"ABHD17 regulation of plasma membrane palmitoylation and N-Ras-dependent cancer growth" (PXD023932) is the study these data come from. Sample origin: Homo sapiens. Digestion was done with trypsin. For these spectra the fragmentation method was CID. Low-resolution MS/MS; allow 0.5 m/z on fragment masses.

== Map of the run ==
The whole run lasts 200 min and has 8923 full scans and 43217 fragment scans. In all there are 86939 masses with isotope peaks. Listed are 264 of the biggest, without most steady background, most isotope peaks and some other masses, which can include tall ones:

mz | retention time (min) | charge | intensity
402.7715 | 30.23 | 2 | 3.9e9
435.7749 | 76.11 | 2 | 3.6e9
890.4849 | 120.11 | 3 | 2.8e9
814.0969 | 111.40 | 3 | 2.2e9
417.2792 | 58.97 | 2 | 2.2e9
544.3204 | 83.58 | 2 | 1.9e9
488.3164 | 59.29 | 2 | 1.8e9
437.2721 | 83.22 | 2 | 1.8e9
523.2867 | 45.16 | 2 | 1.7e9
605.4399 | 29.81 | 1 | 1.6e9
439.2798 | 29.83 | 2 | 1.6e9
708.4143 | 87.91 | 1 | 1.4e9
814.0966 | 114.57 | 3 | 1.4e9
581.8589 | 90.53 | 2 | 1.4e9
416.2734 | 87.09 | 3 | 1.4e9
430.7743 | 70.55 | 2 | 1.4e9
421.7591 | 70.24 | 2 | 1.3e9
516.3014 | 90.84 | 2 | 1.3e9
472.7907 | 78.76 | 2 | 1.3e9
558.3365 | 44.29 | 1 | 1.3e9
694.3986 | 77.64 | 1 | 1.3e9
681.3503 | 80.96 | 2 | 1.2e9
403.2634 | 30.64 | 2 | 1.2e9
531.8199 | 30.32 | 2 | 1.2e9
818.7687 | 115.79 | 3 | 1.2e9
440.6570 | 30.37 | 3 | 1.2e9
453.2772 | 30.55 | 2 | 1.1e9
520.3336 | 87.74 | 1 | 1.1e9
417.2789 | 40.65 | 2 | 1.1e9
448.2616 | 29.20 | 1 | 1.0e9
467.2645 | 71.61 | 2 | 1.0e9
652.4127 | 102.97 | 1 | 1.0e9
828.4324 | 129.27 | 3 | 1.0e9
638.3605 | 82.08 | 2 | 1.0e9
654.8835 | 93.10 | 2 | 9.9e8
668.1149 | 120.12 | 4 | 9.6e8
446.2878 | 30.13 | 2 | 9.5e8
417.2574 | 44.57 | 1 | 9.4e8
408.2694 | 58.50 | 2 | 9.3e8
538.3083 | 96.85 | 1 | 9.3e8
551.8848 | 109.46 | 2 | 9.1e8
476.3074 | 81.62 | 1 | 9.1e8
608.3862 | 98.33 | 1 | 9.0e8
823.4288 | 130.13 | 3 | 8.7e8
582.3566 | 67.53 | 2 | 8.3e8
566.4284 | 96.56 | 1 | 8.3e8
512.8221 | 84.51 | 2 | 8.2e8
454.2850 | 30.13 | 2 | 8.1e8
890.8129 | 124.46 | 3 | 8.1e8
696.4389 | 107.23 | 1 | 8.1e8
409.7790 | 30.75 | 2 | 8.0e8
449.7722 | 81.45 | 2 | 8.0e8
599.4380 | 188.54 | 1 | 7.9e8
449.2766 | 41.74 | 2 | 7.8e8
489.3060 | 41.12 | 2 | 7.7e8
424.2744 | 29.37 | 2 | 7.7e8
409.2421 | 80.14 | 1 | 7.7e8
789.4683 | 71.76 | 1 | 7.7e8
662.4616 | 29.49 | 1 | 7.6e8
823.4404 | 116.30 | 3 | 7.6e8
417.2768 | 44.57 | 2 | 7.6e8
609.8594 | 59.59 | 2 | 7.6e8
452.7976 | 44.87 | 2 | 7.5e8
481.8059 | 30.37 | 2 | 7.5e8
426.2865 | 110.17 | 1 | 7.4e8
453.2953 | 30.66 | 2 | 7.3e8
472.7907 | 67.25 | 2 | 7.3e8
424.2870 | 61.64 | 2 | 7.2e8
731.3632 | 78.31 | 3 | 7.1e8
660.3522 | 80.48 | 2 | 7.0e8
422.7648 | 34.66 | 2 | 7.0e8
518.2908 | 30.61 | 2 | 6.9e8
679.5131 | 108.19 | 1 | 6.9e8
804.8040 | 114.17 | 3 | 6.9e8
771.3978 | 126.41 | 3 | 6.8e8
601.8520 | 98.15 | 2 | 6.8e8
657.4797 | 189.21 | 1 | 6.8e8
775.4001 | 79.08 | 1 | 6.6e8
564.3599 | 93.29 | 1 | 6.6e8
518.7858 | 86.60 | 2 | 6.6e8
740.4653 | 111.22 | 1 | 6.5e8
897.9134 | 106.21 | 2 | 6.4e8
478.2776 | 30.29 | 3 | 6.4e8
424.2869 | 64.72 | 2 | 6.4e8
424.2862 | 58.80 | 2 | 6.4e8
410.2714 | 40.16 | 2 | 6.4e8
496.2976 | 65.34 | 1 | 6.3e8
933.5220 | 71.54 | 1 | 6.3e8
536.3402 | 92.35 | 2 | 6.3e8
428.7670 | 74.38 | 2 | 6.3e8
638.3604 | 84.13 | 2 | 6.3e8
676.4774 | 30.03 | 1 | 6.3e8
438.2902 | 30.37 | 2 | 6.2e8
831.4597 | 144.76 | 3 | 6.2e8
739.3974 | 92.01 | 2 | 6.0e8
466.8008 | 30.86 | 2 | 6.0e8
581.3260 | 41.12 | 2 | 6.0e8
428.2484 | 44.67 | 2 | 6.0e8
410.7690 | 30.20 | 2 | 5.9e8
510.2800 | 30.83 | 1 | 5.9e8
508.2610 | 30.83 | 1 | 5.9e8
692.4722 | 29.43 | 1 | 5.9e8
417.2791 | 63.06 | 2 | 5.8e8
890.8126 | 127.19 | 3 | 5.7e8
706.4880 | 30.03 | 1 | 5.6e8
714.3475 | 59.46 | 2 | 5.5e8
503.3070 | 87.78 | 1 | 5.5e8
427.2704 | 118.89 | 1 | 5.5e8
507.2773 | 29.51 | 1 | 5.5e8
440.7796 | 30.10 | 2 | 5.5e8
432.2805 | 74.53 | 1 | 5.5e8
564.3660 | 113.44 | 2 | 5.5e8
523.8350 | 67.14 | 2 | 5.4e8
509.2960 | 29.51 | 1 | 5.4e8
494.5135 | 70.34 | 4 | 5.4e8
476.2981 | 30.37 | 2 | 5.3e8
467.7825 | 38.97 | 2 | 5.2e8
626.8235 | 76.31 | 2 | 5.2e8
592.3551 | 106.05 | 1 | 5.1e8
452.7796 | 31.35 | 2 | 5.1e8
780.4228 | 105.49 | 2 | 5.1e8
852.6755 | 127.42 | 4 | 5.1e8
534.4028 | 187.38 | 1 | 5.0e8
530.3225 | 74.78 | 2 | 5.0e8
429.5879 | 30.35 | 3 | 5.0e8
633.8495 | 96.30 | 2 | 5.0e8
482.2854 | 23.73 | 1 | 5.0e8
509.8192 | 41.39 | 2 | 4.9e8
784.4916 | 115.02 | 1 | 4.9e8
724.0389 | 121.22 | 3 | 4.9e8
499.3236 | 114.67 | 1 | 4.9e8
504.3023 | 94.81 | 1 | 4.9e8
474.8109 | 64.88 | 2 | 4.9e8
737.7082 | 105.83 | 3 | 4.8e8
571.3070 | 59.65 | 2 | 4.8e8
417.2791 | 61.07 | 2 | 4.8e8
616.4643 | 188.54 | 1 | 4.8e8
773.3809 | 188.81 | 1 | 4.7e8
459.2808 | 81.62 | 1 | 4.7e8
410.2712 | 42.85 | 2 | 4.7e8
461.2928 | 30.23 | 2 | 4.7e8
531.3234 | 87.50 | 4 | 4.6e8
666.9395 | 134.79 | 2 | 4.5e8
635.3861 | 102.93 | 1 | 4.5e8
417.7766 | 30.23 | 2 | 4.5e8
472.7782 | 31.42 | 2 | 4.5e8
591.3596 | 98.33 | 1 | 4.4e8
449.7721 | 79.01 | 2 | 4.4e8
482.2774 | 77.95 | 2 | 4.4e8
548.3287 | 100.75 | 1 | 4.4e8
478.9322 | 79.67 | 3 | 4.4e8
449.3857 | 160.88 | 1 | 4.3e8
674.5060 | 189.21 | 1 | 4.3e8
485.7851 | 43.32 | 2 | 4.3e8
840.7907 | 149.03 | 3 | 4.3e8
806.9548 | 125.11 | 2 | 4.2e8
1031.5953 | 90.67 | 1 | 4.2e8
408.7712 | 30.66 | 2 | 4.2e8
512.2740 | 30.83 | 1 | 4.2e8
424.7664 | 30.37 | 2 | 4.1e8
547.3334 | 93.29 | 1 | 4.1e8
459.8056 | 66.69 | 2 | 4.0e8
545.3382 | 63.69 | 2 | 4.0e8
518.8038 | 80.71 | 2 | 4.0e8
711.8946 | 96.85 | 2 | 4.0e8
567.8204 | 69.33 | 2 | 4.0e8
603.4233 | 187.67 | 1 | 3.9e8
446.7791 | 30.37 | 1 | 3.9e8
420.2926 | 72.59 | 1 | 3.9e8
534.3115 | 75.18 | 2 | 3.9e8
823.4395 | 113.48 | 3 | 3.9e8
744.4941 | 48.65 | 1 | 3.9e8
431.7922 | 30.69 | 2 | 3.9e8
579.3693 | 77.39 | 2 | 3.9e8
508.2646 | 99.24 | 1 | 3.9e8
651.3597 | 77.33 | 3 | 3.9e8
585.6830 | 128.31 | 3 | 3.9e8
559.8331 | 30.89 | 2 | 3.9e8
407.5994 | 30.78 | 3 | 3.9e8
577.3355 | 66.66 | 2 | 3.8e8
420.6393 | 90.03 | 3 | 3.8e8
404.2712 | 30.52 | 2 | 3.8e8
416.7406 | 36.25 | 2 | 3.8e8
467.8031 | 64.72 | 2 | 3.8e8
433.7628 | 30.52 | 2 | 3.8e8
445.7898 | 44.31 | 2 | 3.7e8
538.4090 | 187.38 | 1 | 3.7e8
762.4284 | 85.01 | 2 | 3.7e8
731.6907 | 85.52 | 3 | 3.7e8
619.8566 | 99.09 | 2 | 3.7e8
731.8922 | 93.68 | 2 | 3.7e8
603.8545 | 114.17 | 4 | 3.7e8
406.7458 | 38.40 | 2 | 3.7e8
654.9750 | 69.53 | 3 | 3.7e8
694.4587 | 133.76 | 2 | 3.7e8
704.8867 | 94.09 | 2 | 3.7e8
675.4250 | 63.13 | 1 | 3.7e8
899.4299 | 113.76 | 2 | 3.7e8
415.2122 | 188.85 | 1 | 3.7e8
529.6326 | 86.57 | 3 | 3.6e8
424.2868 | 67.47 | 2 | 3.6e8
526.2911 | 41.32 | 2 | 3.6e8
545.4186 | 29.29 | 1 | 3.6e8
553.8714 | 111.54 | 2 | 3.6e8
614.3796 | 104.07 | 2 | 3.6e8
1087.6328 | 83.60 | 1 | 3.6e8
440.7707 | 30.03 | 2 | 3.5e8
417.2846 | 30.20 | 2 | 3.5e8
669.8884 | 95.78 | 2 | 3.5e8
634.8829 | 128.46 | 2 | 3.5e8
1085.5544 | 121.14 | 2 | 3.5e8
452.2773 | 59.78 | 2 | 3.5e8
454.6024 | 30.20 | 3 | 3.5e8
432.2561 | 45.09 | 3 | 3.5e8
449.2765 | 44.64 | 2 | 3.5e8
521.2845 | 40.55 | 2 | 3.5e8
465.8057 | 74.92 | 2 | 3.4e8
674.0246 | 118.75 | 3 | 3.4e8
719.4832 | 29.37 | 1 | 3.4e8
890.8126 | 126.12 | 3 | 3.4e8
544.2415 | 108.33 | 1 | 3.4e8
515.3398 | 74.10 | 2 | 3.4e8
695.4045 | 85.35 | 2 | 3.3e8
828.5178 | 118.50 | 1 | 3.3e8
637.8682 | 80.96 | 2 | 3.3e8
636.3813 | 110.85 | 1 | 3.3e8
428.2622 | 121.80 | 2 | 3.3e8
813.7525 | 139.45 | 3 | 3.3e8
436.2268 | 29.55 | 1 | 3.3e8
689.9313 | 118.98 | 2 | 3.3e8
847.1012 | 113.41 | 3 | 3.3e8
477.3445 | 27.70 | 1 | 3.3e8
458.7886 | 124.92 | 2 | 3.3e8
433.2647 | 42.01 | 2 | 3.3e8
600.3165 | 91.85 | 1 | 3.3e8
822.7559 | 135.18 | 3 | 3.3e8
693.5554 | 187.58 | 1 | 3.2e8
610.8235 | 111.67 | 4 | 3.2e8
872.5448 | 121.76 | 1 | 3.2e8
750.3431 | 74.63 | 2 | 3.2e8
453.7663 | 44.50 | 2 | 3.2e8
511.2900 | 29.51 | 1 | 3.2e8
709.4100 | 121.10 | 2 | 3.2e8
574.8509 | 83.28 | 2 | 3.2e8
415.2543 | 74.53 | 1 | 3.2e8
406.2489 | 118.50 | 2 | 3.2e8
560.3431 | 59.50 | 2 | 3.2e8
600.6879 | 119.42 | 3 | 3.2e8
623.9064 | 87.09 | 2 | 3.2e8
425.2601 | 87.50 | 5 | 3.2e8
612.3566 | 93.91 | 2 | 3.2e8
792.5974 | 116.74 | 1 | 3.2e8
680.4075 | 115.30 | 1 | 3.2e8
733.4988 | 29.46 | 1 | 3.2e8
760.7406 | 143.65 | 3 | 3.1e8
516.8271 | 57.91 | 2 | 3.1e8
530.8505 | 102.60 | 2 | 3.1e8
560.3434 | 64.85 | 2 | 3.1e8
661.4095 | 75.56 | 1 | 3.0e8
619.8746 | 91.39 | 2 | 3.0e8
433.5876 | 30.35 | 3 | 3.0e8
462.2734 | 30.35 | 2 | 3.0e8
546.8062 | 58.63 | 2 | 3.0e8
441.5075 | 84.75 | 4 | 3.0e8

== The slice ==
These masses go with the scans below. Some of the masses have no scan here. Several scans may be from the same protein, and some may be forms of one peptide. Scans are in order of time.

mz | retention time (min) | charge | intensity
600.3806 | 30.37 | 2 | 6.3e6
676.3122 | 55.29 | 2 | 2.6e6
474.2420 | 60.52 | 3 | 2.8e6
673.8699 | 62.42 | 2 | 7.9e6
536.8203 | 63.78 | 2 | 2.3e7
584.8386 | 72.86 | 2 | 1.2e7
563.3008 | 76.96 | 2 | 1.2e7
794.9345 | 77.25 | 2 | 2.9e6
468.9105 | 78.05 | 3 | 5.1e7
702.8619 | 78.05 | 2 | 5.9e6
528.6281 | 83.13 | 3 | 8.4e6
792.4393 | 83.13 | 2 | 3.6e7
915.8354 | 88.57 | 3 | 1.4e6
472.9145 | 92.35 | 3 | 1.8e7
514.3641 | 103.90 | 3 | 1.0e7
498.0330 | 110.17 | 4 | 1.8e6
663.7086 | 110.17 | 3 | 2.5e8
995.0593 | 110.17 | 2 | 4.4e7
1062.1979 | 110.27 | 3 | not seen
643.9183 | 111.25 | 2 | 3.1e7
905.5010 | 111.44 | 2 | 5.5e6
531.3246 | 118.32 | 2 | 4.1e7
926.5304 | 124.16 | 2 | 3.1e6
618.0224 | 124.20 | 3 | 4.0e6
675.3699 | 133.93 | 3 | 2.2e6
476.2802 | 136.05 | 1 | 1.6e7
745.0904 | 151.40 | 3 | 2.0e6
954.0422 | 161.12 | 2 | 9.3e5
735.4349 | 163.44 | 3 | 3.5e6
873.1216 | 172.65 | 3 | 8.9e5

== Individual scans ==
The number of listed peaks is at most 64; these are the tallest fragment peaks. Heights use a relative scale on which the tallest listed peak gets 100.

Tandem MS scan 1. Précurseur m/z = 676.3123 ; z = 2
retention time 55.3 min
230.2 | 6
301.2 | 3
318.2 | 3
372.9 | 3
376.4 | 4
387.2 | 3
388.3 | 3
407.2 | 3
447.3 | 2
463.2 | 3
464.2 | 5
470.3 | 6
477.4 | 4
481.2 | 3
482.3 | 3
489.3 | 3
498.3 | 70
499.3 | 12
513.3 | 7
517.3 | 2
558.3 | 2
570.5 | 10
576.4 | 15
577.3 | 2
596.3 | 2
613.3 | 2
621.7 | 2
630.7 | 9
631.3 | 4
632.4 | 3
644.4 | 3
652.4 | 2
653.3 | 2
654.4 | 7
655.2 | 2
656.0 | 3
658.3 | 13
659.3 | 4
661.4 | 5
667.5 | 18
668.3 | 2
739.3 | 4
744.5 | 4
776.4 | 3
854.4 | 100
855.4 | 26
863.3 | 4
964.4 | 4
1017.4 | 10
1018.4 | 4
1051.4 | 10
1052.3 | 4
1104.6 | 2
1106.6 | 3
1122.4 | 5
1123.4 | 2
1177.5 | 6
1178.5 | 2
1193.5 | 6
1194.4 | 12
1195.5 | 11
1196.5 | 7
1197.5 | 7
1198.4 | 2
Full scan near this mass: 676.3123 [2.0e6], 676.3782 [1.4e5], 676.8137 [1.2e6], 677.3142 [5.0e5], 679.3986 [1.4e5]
Peptide: (tmt)-ASTSYDYC(cam)R
Confidence: 0.99
Protein: Bone marrow stromal antigen 2 (BST2, Q10589)
Marked peaks: y3 = 498.3; y4 = 613.3; y5 = 776.4; y6 = 863.3; y7 = 964.4; y8 = 1051.4; b1 = 301.2; b2 = 388.3; b3 = 489.3; b4 = 576.4; b5 = 739.3; b6 = 854.4; b7 = 1017.4; b8 = 1177.5; y2-NH3 = 318.2; y3-NH3 = 481.2; b4-H2O = 558.3; precursor-H2O++ = 667.5; y3 iso1 = 499.3; b4 iso1 = 577.3; b6 iso1 = 855.4; b7 iso1 = 1018.4; y8 iso1 = 1052.3; b8 iso1 = 1178.5

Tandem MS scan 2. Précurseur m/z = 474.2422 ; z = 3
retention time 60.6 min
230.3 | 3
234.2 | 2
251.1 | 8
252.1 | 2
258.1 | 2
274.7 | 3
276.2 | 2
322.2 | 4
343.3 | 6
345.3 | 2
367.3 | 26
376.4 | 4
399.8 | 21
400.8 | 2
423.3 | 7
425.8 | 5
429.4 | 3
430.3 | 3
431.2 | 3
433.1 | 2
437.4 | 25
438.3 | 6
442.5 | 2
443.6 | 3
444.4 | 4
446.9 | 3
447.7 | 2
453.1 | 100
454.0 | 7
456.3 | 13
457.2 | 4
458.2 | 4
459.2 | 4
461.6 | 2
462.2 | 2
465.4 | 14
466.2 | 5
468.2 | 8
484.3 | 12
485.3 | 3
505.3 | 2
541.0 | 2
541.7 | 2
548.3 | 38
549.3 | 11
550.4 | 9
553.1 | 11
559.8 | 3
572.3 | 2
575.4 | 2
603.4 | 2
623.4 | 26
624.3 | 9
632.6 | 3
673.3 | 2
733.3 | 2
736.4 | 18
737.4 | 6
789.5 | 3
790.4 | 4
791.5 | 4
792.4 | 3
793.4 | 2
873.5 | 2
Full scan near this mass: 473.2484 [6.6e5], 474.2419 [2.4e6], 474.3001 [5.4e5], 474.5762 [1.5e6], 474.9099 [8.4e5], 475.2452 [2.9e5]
Peptide: (tmt)-YTEIHPEM(ox)R
Confidence: 0.90
Protein: ADP-ribosyl cyclase/cyclic ADP-ribose hydrolase 1 (CD38, P28907)
Marked peaks: y2 = 322.2; y4 = 548.3; y4++ = 274.7; y5++ = 343.3; y6++ = 399.8; b3 = 623.4; b4 = 736.4; b5 = 873.5; b5++ = 437.4; y4 iso1 = 549.3; b3 iso1 = 624.3; b4 iso1 = 737.4

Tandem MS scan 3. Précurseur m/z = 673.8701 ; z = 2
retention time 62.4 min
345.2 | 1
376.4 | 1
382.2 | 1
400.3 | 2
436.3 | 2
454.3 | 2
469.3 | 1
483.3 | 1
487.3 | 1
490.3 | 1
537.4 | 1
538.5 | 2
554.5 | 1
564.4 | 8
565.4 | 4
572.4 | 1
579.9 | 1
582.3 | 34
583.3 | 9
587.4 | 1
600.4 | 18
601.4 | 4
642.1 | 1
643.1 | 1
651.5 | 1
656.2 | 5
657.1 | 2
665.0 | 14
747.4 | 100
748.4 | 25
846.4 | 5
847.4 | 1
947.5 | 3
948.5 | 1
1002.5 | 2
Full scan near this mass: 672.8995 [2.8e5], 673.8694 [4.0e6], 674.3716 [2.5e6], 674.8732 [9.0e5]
Peptide: LGTQTVPC(cam)NK(tmt)
Confidence: 0.99
Protein: ADP-ribosyl cyclase/cyclic ADP-ribose hydrolase 1 (CD38, P28907)
Marked peaks: y2 = 490.3; y4 = 747.4; y5 = 846.4; y6 = 947.5; y7++ = 538.5; b6 = 600.4; b6-H2O = 582.3; precursor-H2O++ = 665.0; b6 iso1 = 601.4; y4 iso1 = 748.4; y5 iso1 = 847.4; y6 iso1 = 948.5

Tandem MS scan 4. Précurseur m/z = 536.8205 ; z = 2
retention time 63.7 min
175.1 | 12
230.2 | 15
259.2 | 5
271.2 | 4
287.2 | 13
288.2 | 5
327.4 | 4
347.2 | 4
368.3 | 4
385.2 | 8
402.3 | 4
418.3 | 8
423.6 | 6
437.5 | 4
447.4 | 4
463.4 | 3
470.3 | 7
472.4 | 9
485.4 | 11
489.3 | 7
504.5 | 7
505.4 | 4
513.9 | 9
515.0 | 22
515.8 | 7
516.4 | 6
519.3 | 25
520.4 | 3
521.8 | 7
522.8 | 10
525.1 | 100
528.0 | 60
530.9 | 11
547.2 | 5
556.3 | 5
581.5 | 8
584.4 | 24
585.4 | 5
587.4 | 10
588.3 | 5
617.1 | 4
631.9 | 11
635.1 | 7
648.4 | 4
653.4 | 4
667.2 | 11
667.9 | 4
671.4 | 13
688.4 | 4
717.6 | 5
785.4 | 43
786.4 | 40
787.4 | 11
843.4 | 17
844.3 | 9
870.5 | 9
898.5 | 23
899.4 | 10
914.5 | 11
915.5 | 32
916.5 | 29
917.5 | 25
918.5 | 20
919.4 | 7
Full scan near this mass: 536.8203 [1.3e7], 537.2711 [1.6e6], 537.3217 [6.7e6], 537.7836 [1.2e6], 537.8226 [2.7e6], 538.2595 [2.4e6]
Peptide: (tmt)-GPTVSNIR
Confidence: 0.99
Protein: Ribosome production factor 2 homolog (RPF2, Q9H7B2)
Marked peaks: y1 = 175.1; y2 = 288.2; y3 = 402.3; y4 = 489.3; y7 = 786.4; b1 = 287.2; b3 = 485.4; b4 = 584.4; b5 = 671.4; b6 = 785.4; b7 = 898.5; y2-NH3 = 271.2; y3-NH3 = 385.2; b5-H2O = 653.4; a1 = 259.2; a4 = 556.3; a7 = 870.5; precursor-H2O++ = 528.0; b4 iso1 = 585.4; y7 iso1 = 787.4; b7 iso1 = 899.4

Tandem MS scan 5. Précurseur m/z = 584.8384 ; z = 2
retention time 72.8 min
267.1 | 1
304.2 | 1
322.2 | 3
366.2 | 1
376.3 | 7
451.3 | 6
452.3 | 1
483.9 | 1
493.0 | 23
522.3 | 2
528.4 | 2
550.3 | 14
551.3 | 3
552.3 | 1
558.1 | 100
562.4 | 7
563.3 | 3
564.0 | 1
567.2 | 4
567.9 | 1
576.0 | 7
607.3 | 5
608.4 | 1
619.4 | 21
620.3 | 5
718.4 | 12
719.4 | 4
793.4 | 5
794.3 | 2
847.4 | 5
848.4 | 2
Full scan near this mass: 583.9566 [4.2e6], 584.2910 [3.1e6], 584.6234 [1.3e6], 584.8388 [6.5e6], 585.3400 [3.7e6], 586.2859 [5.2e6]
Peptide: LAHEVGWK(tmt)
Confidence: 0.99
Protein: Large ribosomal subunit protein uL13 (RPL13A, P40429)
Marked peaks: y1 = 376.3; y2 = 562.4; y3 = 619.4; y4 = 718.4; y5 = 847.4; y6++ = 493.0; b3 = 322.2; b4 = 451.3; b5 = 550.3; b6 = 607.3; b7 = 793.4; precursor-H2O++ = 576.0; b4 iso1 = 452.3; b5 iso1 = 551.3; y2 iso1 = 563.3; b6 iso1 = 608.4; y3 iso1 = 620.3; y4 iso1 = 719.4; b7 iso1 = 794.3; y5 iso1 = 848.4

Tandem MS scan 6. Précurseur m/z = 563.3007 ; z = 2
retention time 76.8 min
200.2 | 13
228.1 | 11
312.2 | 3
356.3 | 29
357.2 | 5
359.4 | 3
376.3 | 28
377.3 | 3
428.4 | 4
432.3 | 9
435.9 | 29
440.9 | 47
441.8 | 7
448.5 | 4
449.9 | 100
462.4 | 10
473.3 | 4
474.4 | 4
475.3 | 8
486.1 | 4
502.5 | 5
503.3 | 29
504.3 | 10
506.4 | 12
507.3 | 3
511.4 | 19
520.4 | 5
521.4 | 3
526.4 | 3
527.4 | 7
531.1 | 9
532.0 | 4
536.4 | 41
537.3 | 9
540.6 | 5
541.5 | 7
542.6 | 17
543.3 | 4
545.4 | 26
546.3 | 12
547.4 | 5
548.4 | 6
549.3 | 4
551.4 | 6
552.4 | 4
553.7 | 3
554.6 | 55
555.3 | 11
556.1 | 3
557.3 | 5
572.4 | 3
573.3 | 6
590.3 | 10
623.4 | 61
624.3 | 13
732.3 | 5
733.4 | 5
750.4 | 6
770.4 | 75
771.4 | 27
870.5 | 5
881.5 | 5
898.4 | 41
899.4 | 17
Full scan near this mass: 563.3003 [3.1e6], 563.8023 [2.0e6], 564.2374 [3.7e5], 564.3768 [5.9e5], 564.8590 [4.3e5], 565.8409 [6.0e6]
Peptide: NIQFSC(cam)K(tmt)
Confidence: 0.99
Protein: ADP-ribosyl cyclase/cyclic ADP-ribose hydrolase 1 (CD38, P28907)
Marked peaks: y1 = 376.3; y2 = 536.4; y3 = 623.4; y4 = 770.4; y5 = 898.4; y5++ = 449.9; y6++ = 506.4; b2 = 228.1; b3 = 356.3; b4 = 503.3; b5 = 590.3; b6 = 750.4; y5-NH3 = 881.5; y5-H2O++ = 440.9; b5-H2O = 572.4; b5-NH3 = 573.3; b6-H2O = 732.3; a2 = 200.2; precursor-H2O++ = 554.6; b3 iso1 = 357.2; y1 iso1 = 377.3; b4 iso1 = 504.3; y2 iso1 = 537.3; y3 iso1 = 624.3; y4 iso1 = 771.4; y5 iso1 = 899.4

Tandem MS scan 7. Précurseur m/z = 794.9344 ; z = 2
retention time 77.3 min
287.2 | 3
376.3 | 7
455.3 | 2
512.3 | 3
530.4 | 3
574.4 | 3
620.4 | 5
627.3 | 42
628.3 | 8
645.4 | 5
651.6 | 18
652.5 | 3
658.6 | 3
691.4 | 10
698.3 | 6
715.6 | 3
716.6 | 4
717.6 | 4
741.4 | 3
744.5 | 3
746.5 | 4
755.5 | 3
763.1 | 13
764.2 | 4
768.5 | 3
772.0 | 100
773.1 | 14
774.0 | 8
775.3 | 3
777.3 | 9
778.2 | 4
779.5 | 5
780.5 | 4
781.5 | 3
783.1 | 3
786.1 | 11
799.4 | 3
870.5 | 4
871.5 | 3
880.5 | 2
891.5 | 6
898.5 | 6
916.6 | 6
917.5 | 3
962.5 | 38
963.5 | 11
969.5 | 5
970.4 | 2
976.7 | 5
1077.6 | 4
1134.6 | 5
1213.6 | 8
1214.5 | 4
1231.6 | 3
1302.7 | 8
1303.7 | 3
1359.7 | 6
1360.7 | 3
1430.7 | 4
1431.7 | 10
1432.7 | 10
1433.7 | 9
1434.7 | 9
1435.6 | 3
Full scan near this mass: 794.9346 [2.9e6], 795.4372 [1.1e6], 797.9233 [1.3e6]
Peptide: (tmt)-GEGENEAVTPK(tmt)
Confidence: 0.60
Protein: Reticulon-1 (RTN1, Q16799), if the peptide is right
Marked peaks: y1 = 376.3; y5 = 744.5; y10 = 1302.7; b1 = 287.2; b7 = 916.6; b10 = 1213.6; y7-H2O = 969.5; b5-H2O = 698.3; b7-H2O = 898.5; precursor-H2O++ = 786.1; b7 iso1 = 917.5; y7-H2O iso1 = 970.4; b10 iso1 = 1214.5; y10 iso1 = 1303.7

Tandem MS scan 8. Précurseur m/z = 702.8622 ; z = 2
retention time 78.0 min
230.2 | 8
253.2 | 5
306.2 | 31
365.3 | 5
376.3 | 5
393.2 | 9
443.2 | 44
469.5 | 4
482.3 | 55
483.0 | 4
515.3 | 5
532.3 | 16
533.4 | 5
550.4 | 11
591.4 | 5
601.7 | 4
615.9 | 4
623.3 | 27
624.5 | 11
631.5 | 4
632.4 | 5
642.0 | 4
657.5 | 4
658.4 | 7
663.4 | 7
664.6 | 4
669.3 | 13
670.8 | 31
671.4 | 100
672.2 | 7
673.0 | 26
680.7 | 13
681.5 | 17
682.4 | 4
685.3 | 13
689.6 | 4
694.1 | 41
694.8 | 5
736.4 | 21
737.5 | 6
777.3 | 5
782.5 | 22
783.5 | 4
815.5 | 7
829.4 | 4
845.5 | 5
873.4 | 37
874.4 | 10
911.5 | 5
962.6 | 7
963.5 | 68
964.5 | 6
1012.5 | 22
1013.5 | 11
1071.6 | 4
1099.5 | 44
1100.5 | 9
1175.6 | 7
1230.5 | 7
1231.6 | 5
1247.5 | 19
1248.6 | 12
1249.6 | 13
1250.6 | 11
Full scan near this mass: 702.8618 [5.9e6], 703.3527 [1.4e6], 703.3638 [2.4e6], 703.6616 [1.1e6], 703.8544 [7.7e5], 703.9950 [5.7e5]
Relative to scan 2, the neutral mass is about 15.99 Da lighter. The peaks in common include that scan's b3, b4 and b5. Moved by the same mass: scan 2's y2 to 306.2, y4 to 532.3.
Peptide: (tmt)-YTEIHPEMR
Confidence: 0.99
Protein: ADP-ribosyl cyclase/cyclic ADP-ribose hydrolase 1 (CD38, P28907)
Marked peaks: y2 = 306.2; y4 = 532.3; y5 = 669.3; y6 = 782.5; y7 = 911.5; y8 = 1012.5; b1 = 393.2; b3 = 623.3; b4 = 736.4; b5 = 873.4; b7 = 1099.5; b7++ = 550.4; b8 = 1230.5; y4-NH3 = 515.3; a1 = 365.3; a5 = 845.5; a7 = 1071.6; precursor-H2O++ = 694.1; y4 iso1 = 533.4; b3 iso1 = 624.5; b4 iso1 = 737.5; y6 iso1 = 783.5; b5 iso1 = 874.4; y8 iso1 = 1013.5; b7 iso1 = 1100.5; b8 iso1 = 1231.6

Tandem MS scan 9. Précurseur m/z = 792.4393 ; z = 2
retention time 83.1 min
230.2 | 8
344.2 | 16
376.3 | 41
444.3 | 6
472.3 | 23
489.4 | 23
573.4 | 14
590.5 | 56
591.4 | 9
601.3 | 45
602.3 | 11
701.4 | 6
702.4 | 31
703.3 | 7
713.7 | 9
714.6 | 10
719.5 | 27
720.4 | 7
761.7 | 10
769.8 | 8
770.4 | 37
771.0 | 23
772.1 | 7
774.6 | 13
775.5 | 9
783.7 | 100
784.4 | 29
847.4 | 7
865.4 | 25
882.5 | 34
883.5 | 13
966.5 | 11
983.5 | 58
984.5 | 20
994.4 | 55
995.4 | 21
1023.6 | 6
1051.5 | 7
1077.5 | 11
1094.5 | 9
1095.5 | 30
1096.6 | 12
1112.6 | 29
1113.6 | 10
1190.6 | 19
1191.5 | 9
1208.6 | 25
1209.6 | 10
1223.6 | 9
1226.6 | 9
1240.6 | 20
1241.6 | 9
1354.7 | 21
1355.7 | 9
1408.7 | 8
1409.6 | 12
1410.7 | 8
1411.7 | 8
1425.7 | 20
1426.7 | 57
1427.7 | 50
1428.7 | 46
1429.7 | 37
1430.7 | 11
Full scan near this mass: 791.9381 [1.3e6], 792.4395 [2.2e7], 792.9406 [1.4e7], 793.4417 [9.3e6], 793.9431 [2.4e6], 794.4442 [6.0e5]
Peptide: (tmt)-NQETYETLK(tmt)
Confidence: 0.99
Protein: High affinity immunoglobulin epsilon receptor subunit gamma (FCER1G, P30273)
Marked peaks: y1 = 376.3; y2 = 489.4; y3 = 590.5; y4 = 719.5; y5 = 882.5; y6 = 983.5; y7 = 1112.6; y8 = 1240.6; b1 = 344.2; b2 = 472.3; b3 = 601.3; b4 = 702.4; b5 = 865.4; b6 = 994.4; b7 = 1095.5; b8 = 1208.6; y4-H2O = 701.4; y7-H2O = 1094.5; y8-NH3 = 1223.6; b5-H2O = 847.4; b7-H2O = 1077.5; b8-H2O = 1190.6; a2 = 444.3; a3 or y3-NH3 = 573.4; y6-NH3 or a6 = 966.5; precursor-H2O++ = 783.7; y3 iso1 = 591.4; b3 iso1 = 602.3; b4 iso1 = 703.3; y4 iso1 = 720.4; y5 iso1 = 883.5; y6 iso1 = 984.5; b6 iso1 = 995.4; b7 iso1 = 1096.6; y7 iso1 = 1113.6; b8 iso1 = 1209.6; y8 iso1 = 1241.6

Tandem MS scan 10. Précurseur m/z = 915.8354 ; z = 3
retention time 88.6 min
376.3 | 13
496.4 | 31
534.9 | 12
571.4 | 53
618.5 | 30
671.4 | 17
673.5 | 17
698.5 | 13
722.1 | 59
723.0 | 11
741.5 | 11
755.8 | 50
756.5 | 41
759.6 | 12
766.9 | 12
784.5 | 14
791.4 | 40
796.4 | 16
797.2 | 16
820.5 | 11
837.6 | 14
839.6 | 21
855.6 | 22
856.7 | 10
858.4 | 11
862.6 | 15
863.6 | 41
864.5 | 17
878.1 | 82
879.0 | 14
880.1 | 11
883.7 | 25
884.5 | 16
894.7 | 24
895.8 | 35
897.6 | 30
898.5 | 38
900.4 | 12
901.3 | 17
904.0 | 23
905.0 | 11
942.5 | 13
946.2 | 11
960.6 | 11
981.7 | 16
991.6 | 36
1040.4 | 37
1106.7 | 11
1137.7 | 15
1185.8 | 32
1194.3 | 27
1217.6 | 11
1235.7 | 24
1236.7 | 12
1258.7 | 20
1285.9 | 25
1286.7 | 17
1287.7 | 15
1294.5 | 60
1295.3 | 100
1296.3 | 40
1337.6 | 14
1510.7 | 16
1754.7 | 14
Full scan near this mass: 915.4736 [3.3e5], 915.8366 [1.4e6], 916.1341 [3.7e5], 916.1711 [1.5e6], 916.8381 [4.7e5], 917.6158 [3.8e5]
Peptide: (tmt)-ELAQIAGRPTEDEDEK(tmt)EK(tmt)
Confidence: 0.99
Protein: Protein phosphatase 1G (PPM1G, O15355)
Marked peaks: y1 = 376.3; y3 = 862.6; y4 = 991.6; y4++ = 496.4; y5 = 1106.7; y6 = 1235.7; y6++ = 618.5; y10++ = 839.6; y12++ = 946.2; y13++ = 981.7; y16++ = 1137.7; y17++ = 1194.3; b4 = 671.4; b5 = 784.5; b6 = 855.6; b8++ = 534.9; b11++ = 698.5; b12 = 1510.7; b12++ = 755.8; b13++ = 820.5; b14 = 1754.7; b14++ = 878.1; b15++ = 942.5; b17++ = 1185.8; y6-H2O = 1217.6; b6-H2O = 837.6; b7-H2O = 894.7; b6 iso1 = 856.7; y6 iso1 = 1236.7

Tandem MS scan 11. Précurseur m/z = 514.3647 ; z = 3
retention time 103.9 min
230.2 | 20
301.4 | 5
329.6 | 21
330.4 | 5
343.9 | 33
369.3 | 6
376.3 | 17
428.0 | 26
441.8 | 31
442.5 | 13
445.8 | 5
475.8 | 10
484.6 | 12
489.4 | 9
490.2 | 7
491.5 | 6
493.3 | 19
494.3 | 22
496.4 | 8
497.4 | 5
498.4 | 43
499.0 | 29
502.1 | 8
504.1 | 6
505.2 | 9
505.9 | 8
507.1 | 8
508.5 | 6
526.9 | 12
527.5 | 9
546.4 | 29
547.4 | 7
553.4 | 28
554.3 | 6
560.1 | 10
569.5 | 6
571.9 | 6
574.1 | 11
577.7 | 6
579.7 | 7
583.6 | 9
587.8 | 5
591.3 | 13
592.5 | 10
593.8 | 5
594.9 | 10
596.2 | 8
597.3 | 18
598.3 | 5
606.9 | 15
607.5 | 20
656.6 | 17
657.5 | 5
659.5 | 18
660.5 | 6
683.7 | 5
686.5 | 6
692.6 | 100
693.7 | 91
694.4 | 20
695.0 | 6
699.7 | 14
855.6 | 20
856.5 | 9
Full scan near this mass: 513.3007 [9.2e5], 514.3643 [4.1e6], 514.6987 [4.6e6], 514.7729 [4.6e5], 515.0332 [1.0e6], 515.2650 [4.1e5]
Peptide: (tmt)-VK(tmt)PVLGIK(tmt)
Confidence: 0.99
Protein: Interleukin-31 receptor subunit alpha (IL31RA, Q8NI17)
Marked peaks: y1 = 376.3; y2 = 489.4; y3 = 546.4; y4 = 659.5; y6 = 855.6; y7++ = 606.9; b2 = 686.5; b2++ = 343.9; b4++ = 441.8; b5++ = 498.4; b6++ = 526.9; b7++ = 583.6; a1 = 301.4; y3 iso1 = 547.4; y4 iso1 = 660.5; y6 iso1 = 856.5

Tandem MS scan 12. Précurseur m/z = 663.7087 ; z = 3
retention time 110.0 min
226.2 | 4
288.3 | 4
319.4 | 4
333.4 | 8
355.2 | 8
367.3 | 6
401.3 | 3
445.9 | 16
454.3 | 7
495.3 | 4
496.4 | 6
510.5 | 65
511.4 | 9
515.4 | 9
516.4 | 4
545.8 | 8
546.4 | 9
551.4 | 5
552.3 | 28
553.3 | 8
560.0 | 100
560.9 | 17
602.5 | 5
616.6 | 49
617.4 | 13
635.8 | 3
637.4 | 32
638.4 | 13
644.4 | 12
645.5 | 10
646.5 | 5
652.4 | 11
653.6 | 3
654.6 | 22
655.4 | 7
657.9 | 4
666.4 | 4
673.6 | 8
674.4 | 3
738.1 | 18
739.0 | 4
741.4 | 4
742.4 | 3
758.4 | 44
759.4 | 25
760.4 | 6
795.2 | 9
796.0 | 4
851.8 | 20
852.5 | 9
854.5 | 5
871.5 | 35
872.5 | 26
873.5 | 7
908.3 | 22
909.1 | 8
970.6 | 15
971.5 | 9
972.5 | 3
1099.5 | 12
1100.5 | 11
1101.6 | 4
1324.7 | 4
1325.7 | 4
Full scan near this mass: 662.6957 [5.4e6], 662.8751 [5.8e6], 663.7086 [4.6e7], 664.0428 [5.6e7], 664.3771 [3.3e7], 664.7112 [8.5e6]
Peptide: (tmt)-HQGLPQEVLNENLLR
Confidence: 0.99
Protein: Alpha-S1-casein (CSN1S1, P02662, Bos taurus), a common contaminant
Marked peaks: y2 = 288.3; y3 = 401.3; y4 = 515.4; y5 = 644.4; y6 = 758.4; y7 = 871.5; y8 = 970.6; y9 = 1099.5; y11 = 1324.7; b1 = 367.3; b2 = 495.3; b3 = 552.3; b4++ = 333.4; b6++ = 445.9; b7++ = 510.5; b8++ = 560.0; b9++ = 616.6; b10++ = 673.6; b11++ = 738.1; b12++ = 795.2; b13++ = 851.8; b14++ = 908.3; y6-NH3 = 741.4; y7-NH3 = 854.5; a4 = 637.4; y4 iso1 = 516.4; b3 iso1 = 553.3; y6 iso1 = 759.4; y8 iso1 = 971.5

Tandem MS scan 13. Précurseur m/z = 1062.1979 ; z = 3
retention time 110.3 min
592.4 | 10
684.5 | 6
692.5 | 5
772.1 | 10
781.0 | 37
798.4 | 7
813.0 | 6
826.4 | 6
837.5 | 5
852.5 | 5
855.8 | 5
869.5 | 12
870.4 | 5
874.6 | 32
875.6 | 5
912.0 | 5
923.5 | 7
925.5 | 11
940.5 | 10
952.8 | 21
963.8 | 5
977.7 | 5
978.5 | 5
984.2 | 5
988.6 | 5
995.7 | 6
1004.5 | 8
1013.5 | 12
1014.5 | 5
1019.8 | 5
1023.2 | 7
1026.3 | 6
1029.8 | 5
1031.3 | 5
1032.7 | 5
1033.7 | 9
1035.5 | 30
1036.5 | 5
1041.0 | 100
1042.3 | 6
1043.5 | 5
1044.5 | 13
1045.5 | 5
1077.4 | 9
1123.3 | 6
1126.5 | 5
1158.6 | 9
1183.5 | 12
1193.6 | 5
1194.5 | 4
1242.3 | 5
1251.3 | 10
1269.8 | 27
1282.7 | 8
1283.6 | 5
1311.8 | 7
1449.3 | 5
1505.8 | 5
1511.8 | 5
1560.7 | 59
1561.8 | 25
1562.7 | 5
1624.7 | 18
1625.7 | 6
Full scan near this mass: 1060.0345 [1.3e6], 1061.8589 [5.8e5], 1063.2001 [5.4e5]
Peptide: (tmt)-YQM(ox)TGVEEVTQIPQEEHAANGPELLR
Confidence: 0.99
Protein: Disintegrin and metalloproteinase domain-containing protein 10 (ADAM10, O14672)
Marked peaks: y6 = 684.5; y7 = 798.4; y8 = 869.5; y9 = 940.5; y10 = 1077.4; y14 = 1560.7; y14++ = 781.0; y15++ = 837.5; b5 = 826.4; b8 = 1183.5; b8++ = 592.4; b9 = 1282.7; b11 = 1511.8; b12 = 1624.7; b18++ = 1158.6; b20++ = 1251.3; b24++ = 1449.3; b25++ = 1505.8; y9-NH3 = 923.5; b6 or b14++ = 925.5; y8 iso1 = 870.4; b9 iso1 = 1283.6; y14 iso1 = 1561.8; b12 iso1 = 1625.7

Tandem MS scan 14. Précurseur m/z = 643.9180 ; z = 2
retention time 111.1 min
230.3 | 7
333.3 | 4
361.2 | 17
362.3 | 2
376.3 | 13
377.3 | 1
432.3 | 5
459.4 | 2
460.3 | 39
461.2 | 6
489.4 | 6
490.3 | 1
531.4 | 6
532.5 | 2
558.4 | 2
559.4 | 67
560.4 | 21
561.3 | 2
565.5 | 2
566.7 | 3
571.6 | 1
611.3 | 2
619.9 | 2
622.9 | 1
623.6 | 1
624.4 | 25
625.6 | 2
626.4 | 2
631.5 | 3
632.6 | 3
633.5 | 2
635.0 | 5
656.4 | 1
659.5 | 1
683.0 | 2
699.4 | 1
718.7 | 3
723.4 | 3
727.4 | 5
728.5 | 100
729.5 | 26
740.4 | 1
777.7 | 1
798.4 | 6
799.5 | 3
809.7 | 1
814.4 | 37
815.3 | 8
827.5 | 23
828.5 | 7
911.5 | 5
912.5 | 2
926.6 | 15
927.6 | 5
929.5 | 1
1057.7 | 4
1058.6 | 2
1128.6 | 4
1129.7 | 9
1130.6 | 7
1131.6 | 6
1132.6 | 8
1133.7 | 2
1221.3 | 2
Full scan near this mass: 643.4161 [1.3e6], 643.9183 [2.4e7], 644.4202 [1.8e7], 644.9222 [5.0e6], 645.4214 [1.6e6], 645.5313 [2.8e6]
Peptide: (tmt)-MVVPAALK(tmt)
Confidence: 0.99
Protein: Large ribosomal subunit protein uL13 (RPL13A, P40429) (or a close relative)
Marked peaks: y1 = 376.3; y2 = 489.4; y3 = 560.4; y4 = 631.5; y5 = 728.5; y6 = 827.5; y7 = 926.6; b1 = 361.2; b2 = 460.3; b3 = 559.4; b4 = 656.4; b5 = 727.4; b6 = 798.4; b7 = 911.5; a1 = 333.3; a2 = 432.3; a3 = 531.4; precursor-H2O++ = 635.0; b1 iso1 = 362.3; y1 iso1 = 377.3; b2 iso1 = 461.2; y2 iso1 = 490.3; y3 iso1 = 561.3; y5 iso1 = 729.5; b6 iso1 = 799.5; y6 iso1 = 828.5; b7 iso1 = 912.5; y7 iso1 = 927.6

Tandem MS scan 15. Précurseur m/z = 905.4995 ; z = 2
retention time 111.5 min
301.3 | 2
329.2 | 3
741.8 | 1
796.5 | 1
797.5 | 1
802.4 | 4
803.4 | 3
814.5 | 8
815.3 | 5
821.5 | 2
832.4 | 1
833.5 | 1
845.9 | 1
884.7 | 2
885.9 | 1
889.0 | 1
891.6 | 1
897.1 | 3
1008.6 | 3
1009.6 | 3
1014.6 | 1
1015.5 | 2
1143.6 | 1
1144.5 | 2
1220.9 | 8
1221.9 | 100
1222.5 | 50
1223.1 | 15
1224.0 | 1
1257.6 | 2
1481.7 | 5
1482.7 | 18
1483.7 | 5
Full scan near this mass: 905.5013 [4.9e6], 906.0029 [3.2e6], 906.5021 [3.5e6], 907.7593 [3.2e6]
Peptide: (tmt)-VPQLEIVPNSAEER
Confidence: 0.90
Protein: Alpha-S1-casein (CSN1S1, P02662, Bos taurus), a common contaminant
Marked peaks: y7 = 802.4; y13 = 1481.7; b1 = 329.2; b5 = 796.5; b7 = 1008.6; b6-H2O = 891.6; a1 = 301.3

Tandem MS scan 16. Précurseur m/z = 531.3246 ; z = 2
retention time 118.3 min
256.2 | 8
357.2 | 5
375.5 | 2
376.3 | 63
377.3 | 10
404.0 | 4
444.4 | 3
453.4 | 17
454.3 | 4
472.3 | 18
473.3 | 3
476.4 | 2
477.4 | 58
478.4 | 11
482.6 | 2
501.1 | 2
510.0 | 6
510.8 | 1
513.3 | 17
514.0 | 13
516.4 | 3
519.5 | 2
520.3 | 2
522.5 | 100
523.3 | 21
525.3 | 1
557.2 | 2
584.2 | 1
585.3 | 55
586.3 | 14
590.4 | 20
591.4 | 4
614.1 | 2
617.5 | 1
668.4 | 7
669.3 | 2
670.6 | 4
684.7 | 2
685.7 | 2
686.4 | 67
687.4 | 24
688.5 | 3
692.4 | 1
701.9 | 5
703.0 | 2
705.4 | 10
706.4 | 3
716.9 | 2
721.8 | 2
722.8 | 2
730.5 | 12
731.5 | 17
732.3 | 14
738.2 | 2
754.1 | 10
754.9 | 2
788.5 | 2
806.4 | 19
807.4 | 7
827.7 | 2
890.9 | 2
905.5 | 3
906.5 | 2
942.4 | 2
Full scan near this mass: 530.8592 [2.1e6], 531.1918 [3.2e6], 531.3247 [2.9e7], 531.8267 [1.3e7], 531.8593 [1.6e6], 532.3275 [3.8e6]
Peptide: GVLSDLTK(tmt)
Confidence: 0.98
Protein: Tetraspanin-14 (TSPAN14, Q8NG11)
Marked peaks: y1 = 376.3; y2 = 477.4; y3 = 590.4; y4 = 705.4; y6 = 905.5; y6++ = 453.4; b4 = 357.2; b5 = 472.3; b6 = 585.3; b7 = 686.4; b7-H2O = 668.4; precursor-H2O++ = 522.5; y1 iso1 = 377.3; b5 iso1 = 473.3; y2 iso1 = 478.4; b6 iso1 = 586.3; y3 iso1 = 591.4; b7-H2O iso1 = 669.3; y4 iso1 = 706.4; y6 iso1 = 906.5

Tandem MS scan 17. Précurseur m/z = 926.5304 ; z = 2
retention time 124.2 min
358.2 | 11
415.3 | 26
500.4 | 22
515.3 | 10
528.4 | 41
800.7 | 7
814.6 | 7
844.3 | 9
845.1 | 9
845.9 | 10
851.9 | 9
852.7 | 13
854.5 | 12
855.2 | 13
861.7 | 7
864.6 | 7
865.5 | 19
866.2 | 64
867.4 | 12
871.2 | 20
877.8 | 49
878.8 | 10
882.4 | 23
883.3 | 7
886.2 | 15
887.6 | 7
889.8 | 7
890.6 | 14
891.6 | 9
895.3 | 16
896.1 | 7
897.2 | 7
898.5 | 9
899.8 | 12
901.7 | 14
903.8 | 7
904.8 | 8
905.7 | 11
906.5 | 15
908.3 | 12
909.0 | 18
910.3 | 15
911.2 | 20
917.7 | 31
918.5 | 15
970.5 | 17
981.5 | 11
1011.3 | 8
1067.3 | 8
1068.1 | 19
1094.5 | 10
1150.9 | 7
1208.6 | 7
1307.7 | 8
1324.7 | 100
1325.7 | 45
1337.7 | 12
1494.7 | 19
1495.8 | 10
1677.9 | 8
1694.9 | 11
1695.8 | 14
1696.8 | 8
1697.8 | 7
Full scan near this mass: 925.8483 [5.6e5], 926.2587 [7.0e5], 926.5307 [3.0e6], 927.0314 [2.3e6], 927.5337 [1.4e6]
Relative to scan 12, the neutral mass is about 137.06 Da lighter. Shared peaks include scan 12's y4, y8 and y11. Shifted by that mass: scan 12's b2 to 358.2 (b1 here), b3 to 415.3 (b2 here).
Peptide: (tmt)-QGLPQEVLNENLLR
Confidence: 0.99
Protein: Alpha-S1-casein (CSN1S1, P02662, Bos taurus), a common contaminant
Marked peaks: y4 = 515.3; y8 = 970.5; y11 = 1324.7; y13 = 1494.7; b1 = 358.2; b2 = 415.3; b3 = 528.4; b6 = 882.4; b7 = 981.5; b8 = 1094.5; b9 = 1208.6; b10 = 1337.7; b13 = 1677.9; y11-NH3 = 1307.7; b6-H2O = 864.6; b6-NH3 = 865.5; a3 = 500.4; a6 = 854.5; precursor-H2O++ = 917.7; b6 iso1 = 883.3; y11 iso1 = 1325.7; y13 iso1 = 1495.8

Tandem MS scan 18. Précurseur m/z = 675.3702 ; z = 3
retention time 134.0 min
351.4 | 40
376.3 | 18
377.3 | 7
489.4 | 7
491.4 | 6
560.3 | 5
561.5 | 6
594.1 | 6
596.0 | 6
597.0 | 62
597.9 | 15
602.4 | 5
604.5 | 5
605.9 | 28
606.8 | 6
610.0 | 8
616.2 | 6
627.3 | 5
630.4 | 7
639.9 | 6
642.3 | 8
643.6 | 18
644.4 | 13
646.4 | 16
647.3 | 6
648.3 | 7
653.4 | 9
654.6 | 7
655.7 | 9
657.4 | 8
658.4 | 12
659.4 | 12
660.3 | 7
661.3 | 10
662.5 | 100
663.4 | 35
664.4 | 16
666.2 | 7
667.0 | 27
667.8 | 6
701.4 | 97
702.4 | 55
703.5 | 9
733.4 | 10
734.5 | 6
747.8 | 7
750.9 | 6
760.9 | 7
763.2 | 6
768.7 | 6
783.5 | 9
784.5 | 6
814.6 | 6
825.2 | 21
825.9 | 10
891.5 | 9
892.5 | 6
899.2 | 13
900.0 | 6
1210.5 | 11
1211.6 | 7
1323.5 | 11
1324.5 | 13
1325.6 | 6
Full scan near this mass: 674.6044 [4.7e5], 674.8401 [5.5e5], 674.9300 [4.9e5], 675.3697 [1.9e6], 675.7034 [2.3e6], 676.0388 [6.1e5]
Peptide: NLPPEEQMISALPDIK(tmt)
Confidence: 0.85
Protein: Protein phosphatase 1G (PPM1G, O15355)
Marked peaks: y1 = 376.3; y2 = 489.4; y3 = 604.5; y4 = 701.4; y4++ = 351.4; y5 = 814.6; y14++ = 899.2; b11 = 1210.5; b11++ = 605.9; b12 = 1323.5; b12++ = 662.5; b15++ = 825.2; b11-H2O++ = 597.0; b12-H2O++ = 653.4; y1 iso1 = 377.3; y4 iso1 = 702.4; b11 iso1 = 1211.6

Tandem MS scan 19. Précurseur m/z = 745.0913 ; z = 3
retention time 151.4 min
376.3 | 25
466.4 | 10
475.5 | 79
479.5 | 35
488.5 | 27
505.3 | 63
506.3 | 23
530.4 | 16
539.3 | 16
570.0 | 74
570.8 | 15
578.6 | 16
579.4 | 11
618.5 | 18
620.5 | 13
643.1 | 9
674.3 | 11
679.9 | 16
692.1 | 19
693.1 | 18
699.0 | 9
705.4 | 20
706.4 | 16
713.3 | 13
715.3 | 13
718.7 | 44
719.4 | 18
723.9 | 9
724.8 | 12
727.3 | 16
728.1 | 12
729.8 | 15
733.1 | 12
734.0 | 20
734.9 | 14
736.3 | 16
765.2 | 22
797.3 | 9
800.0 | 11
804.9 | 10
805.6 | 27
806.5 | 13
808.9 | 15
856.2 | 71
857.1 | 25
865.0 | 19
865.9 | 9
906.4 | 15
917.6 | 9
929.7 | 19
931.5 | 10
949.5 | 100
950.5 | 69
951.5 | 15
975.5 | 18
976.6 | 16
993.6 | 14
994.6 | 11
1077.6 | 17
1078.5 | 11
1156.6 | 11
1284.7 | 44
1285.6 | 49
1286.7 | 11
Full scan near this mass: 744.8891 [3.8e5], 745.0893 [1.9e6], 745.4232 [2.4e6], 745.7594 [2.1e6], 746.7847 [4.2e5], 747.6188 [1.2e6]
Peptide: (tmt)-YVSLITSYQPFSLEK(tmt)
Confidence: 0.99
Protein: Interferon gamma receptor 1 (IFNGR1, P15260)
Marked peaks: y1 = 376.3; y2 = 505.3; y3 = 618.5; y4 = 705.4; y6 = 949.5; y6++ = 475.5; y7 = 1077.6; y7++ = 539.3; y10++ = 715.3; b5 = 805.6; b7 = 993.6; b8 = 1156.6; b9 = 1284.7; b9++ = 643.1; b12++ = 808.9; b13++ = 865.0; b14++ = 929.7; b8-H2O++ = 570.0; b13-H2O++ = 856.2; y2 iso1 = 506.3; b5 iso1 = 806.5; y6 iso1 = 950.5; b7 iso1 = 994.6; y7 iso1 = 1078.5

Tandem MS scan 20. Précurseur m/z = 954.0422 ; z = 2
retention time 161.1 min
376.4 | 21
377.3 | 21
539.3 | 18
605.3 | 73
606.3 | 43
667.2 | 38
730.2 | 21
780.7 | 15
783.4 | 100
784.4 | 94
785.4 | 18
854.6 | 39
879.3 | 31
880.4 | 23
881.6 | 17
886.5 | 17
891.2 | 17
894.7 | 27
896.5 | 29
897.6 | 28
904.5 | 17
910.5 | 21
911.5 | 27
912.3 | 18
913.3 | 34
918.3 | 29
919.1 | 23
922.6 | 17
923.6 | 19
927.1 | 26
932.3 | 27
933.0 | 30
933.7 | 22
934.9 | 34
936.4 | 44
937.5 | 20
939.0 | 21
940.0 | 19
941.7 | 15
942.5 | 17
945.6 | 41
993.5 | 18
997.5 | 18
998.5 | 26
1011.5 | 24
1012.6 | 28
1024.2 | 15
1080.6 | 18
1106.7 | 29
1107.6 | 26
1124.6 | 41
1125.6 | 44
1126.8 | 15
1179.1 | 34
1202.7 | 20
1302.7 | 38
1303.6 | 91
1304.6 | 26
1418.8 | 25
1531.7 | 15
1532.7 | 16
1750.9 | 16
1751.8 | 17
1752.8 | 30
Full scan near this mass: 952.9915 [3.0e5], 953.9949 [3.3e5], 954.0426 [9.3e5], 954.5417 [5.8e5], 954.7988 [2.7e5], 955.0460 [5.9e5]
Peptide: (tmt)-FIDTGFTLPFYK(tmt)
Confidence: 0.99
Protein: NEDD4-like E3 ubiquitin-protein ligase WWP2 (WWP2, O00308)
Marked peaks: y1 = 376.4; y2 = 539.3; y4 = 783.4; y5 = 896.5; y6 = 997.5; y9 = 1302.7; b1 = 377.3; b3 = 605.3; b6 = 910.5; b7 = 1011.5; b8 = 1124.6; b11 = 1531.7; b7-H2O = 993.5; b11 iso1 = 1532.7

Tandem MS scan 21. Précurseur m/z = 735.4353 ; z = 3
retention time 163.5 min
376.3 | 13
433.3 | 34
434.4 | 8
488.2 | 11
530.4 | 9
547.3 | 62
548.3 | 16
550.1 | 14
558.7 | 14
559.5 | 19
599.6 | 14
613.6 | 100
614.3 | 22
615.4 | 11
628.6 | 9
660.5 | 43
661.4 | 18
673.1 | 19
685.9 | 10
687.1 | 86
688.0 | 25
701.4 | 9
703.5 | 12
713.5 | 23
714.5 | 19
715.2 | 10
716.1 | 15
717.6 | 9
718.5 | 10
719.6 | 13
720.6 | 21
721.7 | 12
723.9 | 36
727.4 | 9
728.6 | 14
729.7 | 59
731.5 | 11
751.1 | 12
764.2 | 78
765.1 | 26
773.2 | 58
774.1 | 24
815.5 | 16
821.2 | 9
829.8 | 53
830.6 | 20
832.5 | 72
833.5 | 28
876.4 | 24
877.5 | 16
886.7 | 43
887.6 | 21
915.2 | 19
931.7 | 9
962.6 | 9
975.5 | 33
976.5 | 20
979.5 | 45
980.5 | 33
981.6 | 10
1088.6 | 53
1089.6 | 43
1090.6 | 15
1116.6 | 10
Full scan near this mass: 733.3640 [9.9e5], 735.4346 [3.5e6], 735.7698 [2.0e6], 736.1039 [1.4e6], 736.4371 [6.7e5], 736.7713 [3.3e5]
Peptide: (tmt)-LAGLEYVLHFTALNGK(tmt)
Confidence: 0.99
Protein: Ribosome production factor 2 homolog (RPF2, Q9H7B2)
Marked peaks: y1 = 376.3; y2 = 433.3; y3 = 547.3; y4 = 660.5; y5 = 731.5; y6 = 832.5; y7 = 979.5; y8 = 1116.6; y8++ = 558.7; y15++ = 931.7; b5 = 713.5; b6 = 876.4; b7 = 975.5; b8 = 1088.6; b9++ = 613.6; b10++ = 687.1; b12++ = 773.2; b13++ = 829.8; b14++ = 886.7; b15++ = 915.2; b12-H2O++ = 764.2; precursor-H2O+++ = 729.7; y2 iso1 = 434.4; y3 iso1 = 548.3; y4 iso1 = 661.4; y6 iso1 = 833.5; b6 iso1 = 877.5; b7 iso1 = 976.5; y7 iso1 = 980.5; b8 iso1 = 1089.6

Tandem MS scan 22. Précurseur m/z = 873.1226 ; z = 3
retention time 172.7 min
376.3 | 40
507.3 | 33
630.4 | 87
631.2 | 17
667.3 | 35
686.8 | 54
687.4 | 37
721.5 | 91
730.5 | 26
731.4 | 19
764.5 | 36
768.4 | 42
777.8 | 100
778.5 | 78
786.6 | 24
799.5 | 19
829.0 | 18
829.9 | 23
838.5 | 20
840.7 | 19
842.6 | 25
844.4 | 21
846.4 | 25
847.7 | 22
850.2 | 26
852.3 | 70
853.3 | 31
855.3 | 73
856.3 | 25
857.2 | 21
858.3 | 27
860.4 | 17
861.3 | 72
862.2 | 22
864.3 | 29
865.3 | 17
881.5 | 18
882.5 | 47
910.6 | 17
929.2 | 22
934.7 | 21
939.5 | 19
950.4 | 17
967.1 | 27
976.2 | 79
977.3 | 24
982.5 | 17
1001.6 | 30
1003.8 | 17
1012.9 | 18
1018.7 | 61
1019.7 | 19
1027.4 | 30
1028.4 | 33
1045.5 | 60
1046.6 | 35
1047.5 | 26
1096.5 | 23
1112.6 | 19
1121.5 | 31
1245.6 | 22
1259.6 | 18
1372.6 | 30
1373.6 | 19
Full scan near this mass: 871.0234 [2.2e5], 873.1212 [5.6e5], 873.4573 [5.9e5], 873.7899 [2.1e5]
Peptide: (tmt)-YLDLFTNYISLYNTC(cam)MK(tmt)
Confidence: 0.99
Protein: ER lumen protein-retaining receptor 1 (KDELR1, P24390)
Marked peaks: y1 = 376.3; y2 = 507.3; y3 = 667.3; y4 = 768.4; y5 = 882.5; y6 = 1045.5; y8 = 1245.6; b5 = 881.5; b6 = 982.5; b7 = 1096.5; b8 = 1259.6; b8++ = 630.4; b9 = 1372.6; b9++ = 686.8; b10++ = 730.5; b14++ = 976.2; b16++ = 1121.5; b10-H2O++ = 721.5; b14-H2O++ = 967.1; y6 iso1 = 1046.6; b9 iso1 = 1373.6

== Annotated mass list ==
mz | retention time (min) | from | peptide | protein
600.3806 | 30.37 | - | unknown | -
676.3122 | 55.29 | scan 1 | (tmt)-ASTSYDYC(cam)R | BST2
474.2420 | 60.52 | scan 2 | (tmt)-YTEIHPEM(ox)R | CD38
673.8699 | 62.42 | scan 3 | LGTQTVPC(cam)NK(tmt) | CD38
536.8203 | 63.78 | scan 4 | (tmt)-GPTVSNIR | RPF2
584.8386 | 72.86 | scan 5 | LAHEVGWK(tmt) | RPL13A
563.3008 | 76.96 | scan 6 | NIQFSC(cam)K(tmt) | CD38
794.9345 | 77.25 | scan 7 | (tmt)-GEGENEAVTPK(tmt) (uncertain) | RTN1, if the peptide is right
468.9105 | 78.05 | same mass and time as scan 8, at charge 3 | (tmt)-YTEIHPEMR | CD38
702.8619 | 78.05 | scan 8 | (tmt)-YTEIHPEMR | CD38
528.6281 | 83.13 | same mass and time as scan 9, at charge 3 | (tmt)-NQETYETLK(tmt) | FCER1G
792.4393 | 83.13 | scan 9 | (tmt)-NQETYETLK(tmt) | FCER1G
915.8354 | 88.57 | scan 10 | (tmt)-ELAQIAGRPTEDEDEK(tmt)EK(tmt) | PPM1G
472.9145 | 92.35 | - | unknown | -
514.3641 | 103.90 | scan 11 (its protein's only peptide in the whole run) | (tmt)-VK(tmt)PVLGIK(tmt) | IL31RA (rests on one peptide)
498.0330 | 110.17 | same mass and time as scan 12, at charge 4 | (tmt)-HQGLPQEVLNENLLR | CSN1S1 of Bos taurus, a contaminant
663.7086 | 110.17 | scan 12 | (tmt)-HQGLPQEVLNENLLR | CSN1S1 of Bos taurus, a contaminant
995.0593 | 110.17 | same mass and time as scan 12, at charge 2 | (tmt)-HQGLPQEVLNENLLR | CSN1S1 of Bos taurus, a contaminant
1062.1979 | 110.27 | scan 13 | (tmt)-YQM(ox)TGVEEVTQIPQEEHAANGPELLR | ADAM10
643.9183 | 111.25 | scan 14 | (tmt)-MVVPAALK(tmt) | RPL13A (or a close relative)
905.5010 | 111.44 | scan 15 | (tmt)-VPQLEIVPNSAEER | CSN1S1 of Bos taurus, a contaminant
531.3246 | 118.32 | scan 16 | GVLSDLTK(tmt) | TSPAN14
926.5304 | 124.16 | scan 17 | (tmt)-QGLPQEVLNENLLR | CSN1S1 of Bos taurus, a contaminant
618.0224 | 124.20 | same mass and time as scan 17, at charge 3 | (tmt)-QGLPQEVLNENLLR | CSN1S1 of Bos taurus, a contaminant
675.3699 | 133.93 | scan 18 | NLPPEEQMISALPDIK(tmt) | PPM1G
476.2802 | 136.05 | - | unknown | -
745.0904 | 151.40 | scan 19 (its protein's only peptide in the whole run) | (tmt)-YVSLITSYQPFSLEK(tmt) | IFNGR1 (rests on one peptide)
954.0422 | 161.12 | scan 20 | (tmt)-FIDTGFTLPFYK(tmt) | WWP2
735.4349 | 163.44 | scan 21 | (tmt)-LAGLEYVLHFTALNGK(tmt) | RPF2
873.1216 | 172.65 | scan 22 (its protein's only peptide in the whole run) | (tmt)-YLDLFTNYISLYNTC(cam)MK(tmt) | KDELR1 (rests on one peptide)

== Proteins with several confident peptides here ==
- Scans 2, 3, 6 and 8: 3 peptides of ADP-ribosyl cyclase/cyclic ADP-ribose hydrolase 1 (CD38, P28907). These scans cover residues 70-78, 112-121 and 270-276 of its 300 residues.
- Scans 4 and 21: 2 peptides of Ribosome production factor 2 homolog (RPF2, Q9H7B2). These scans cover residues 169-192 of its 306 residues.
- Scans 5 and 14: 2 peptides of Large ribosomal subunit protein uL13 (RPL13A, P40429). These scans cover residues 118-125 and 141-148 of its 203 residues. 1 of the peptides could also come from a close relative.
- Scans 10 and 18: 2 peptides of Protein phosphatase 1G (PPM1G, O15355). These scans cover residues 113-130 and 410-425 of its 546 residues.
- Scans 12, 15 and 17: 3 peptides of Alpha-S1-casein (CSN1S1, P02662, Bos taurus), a common contaminant. These scans cover residues 23-37 and 121-134 of its 214 residues.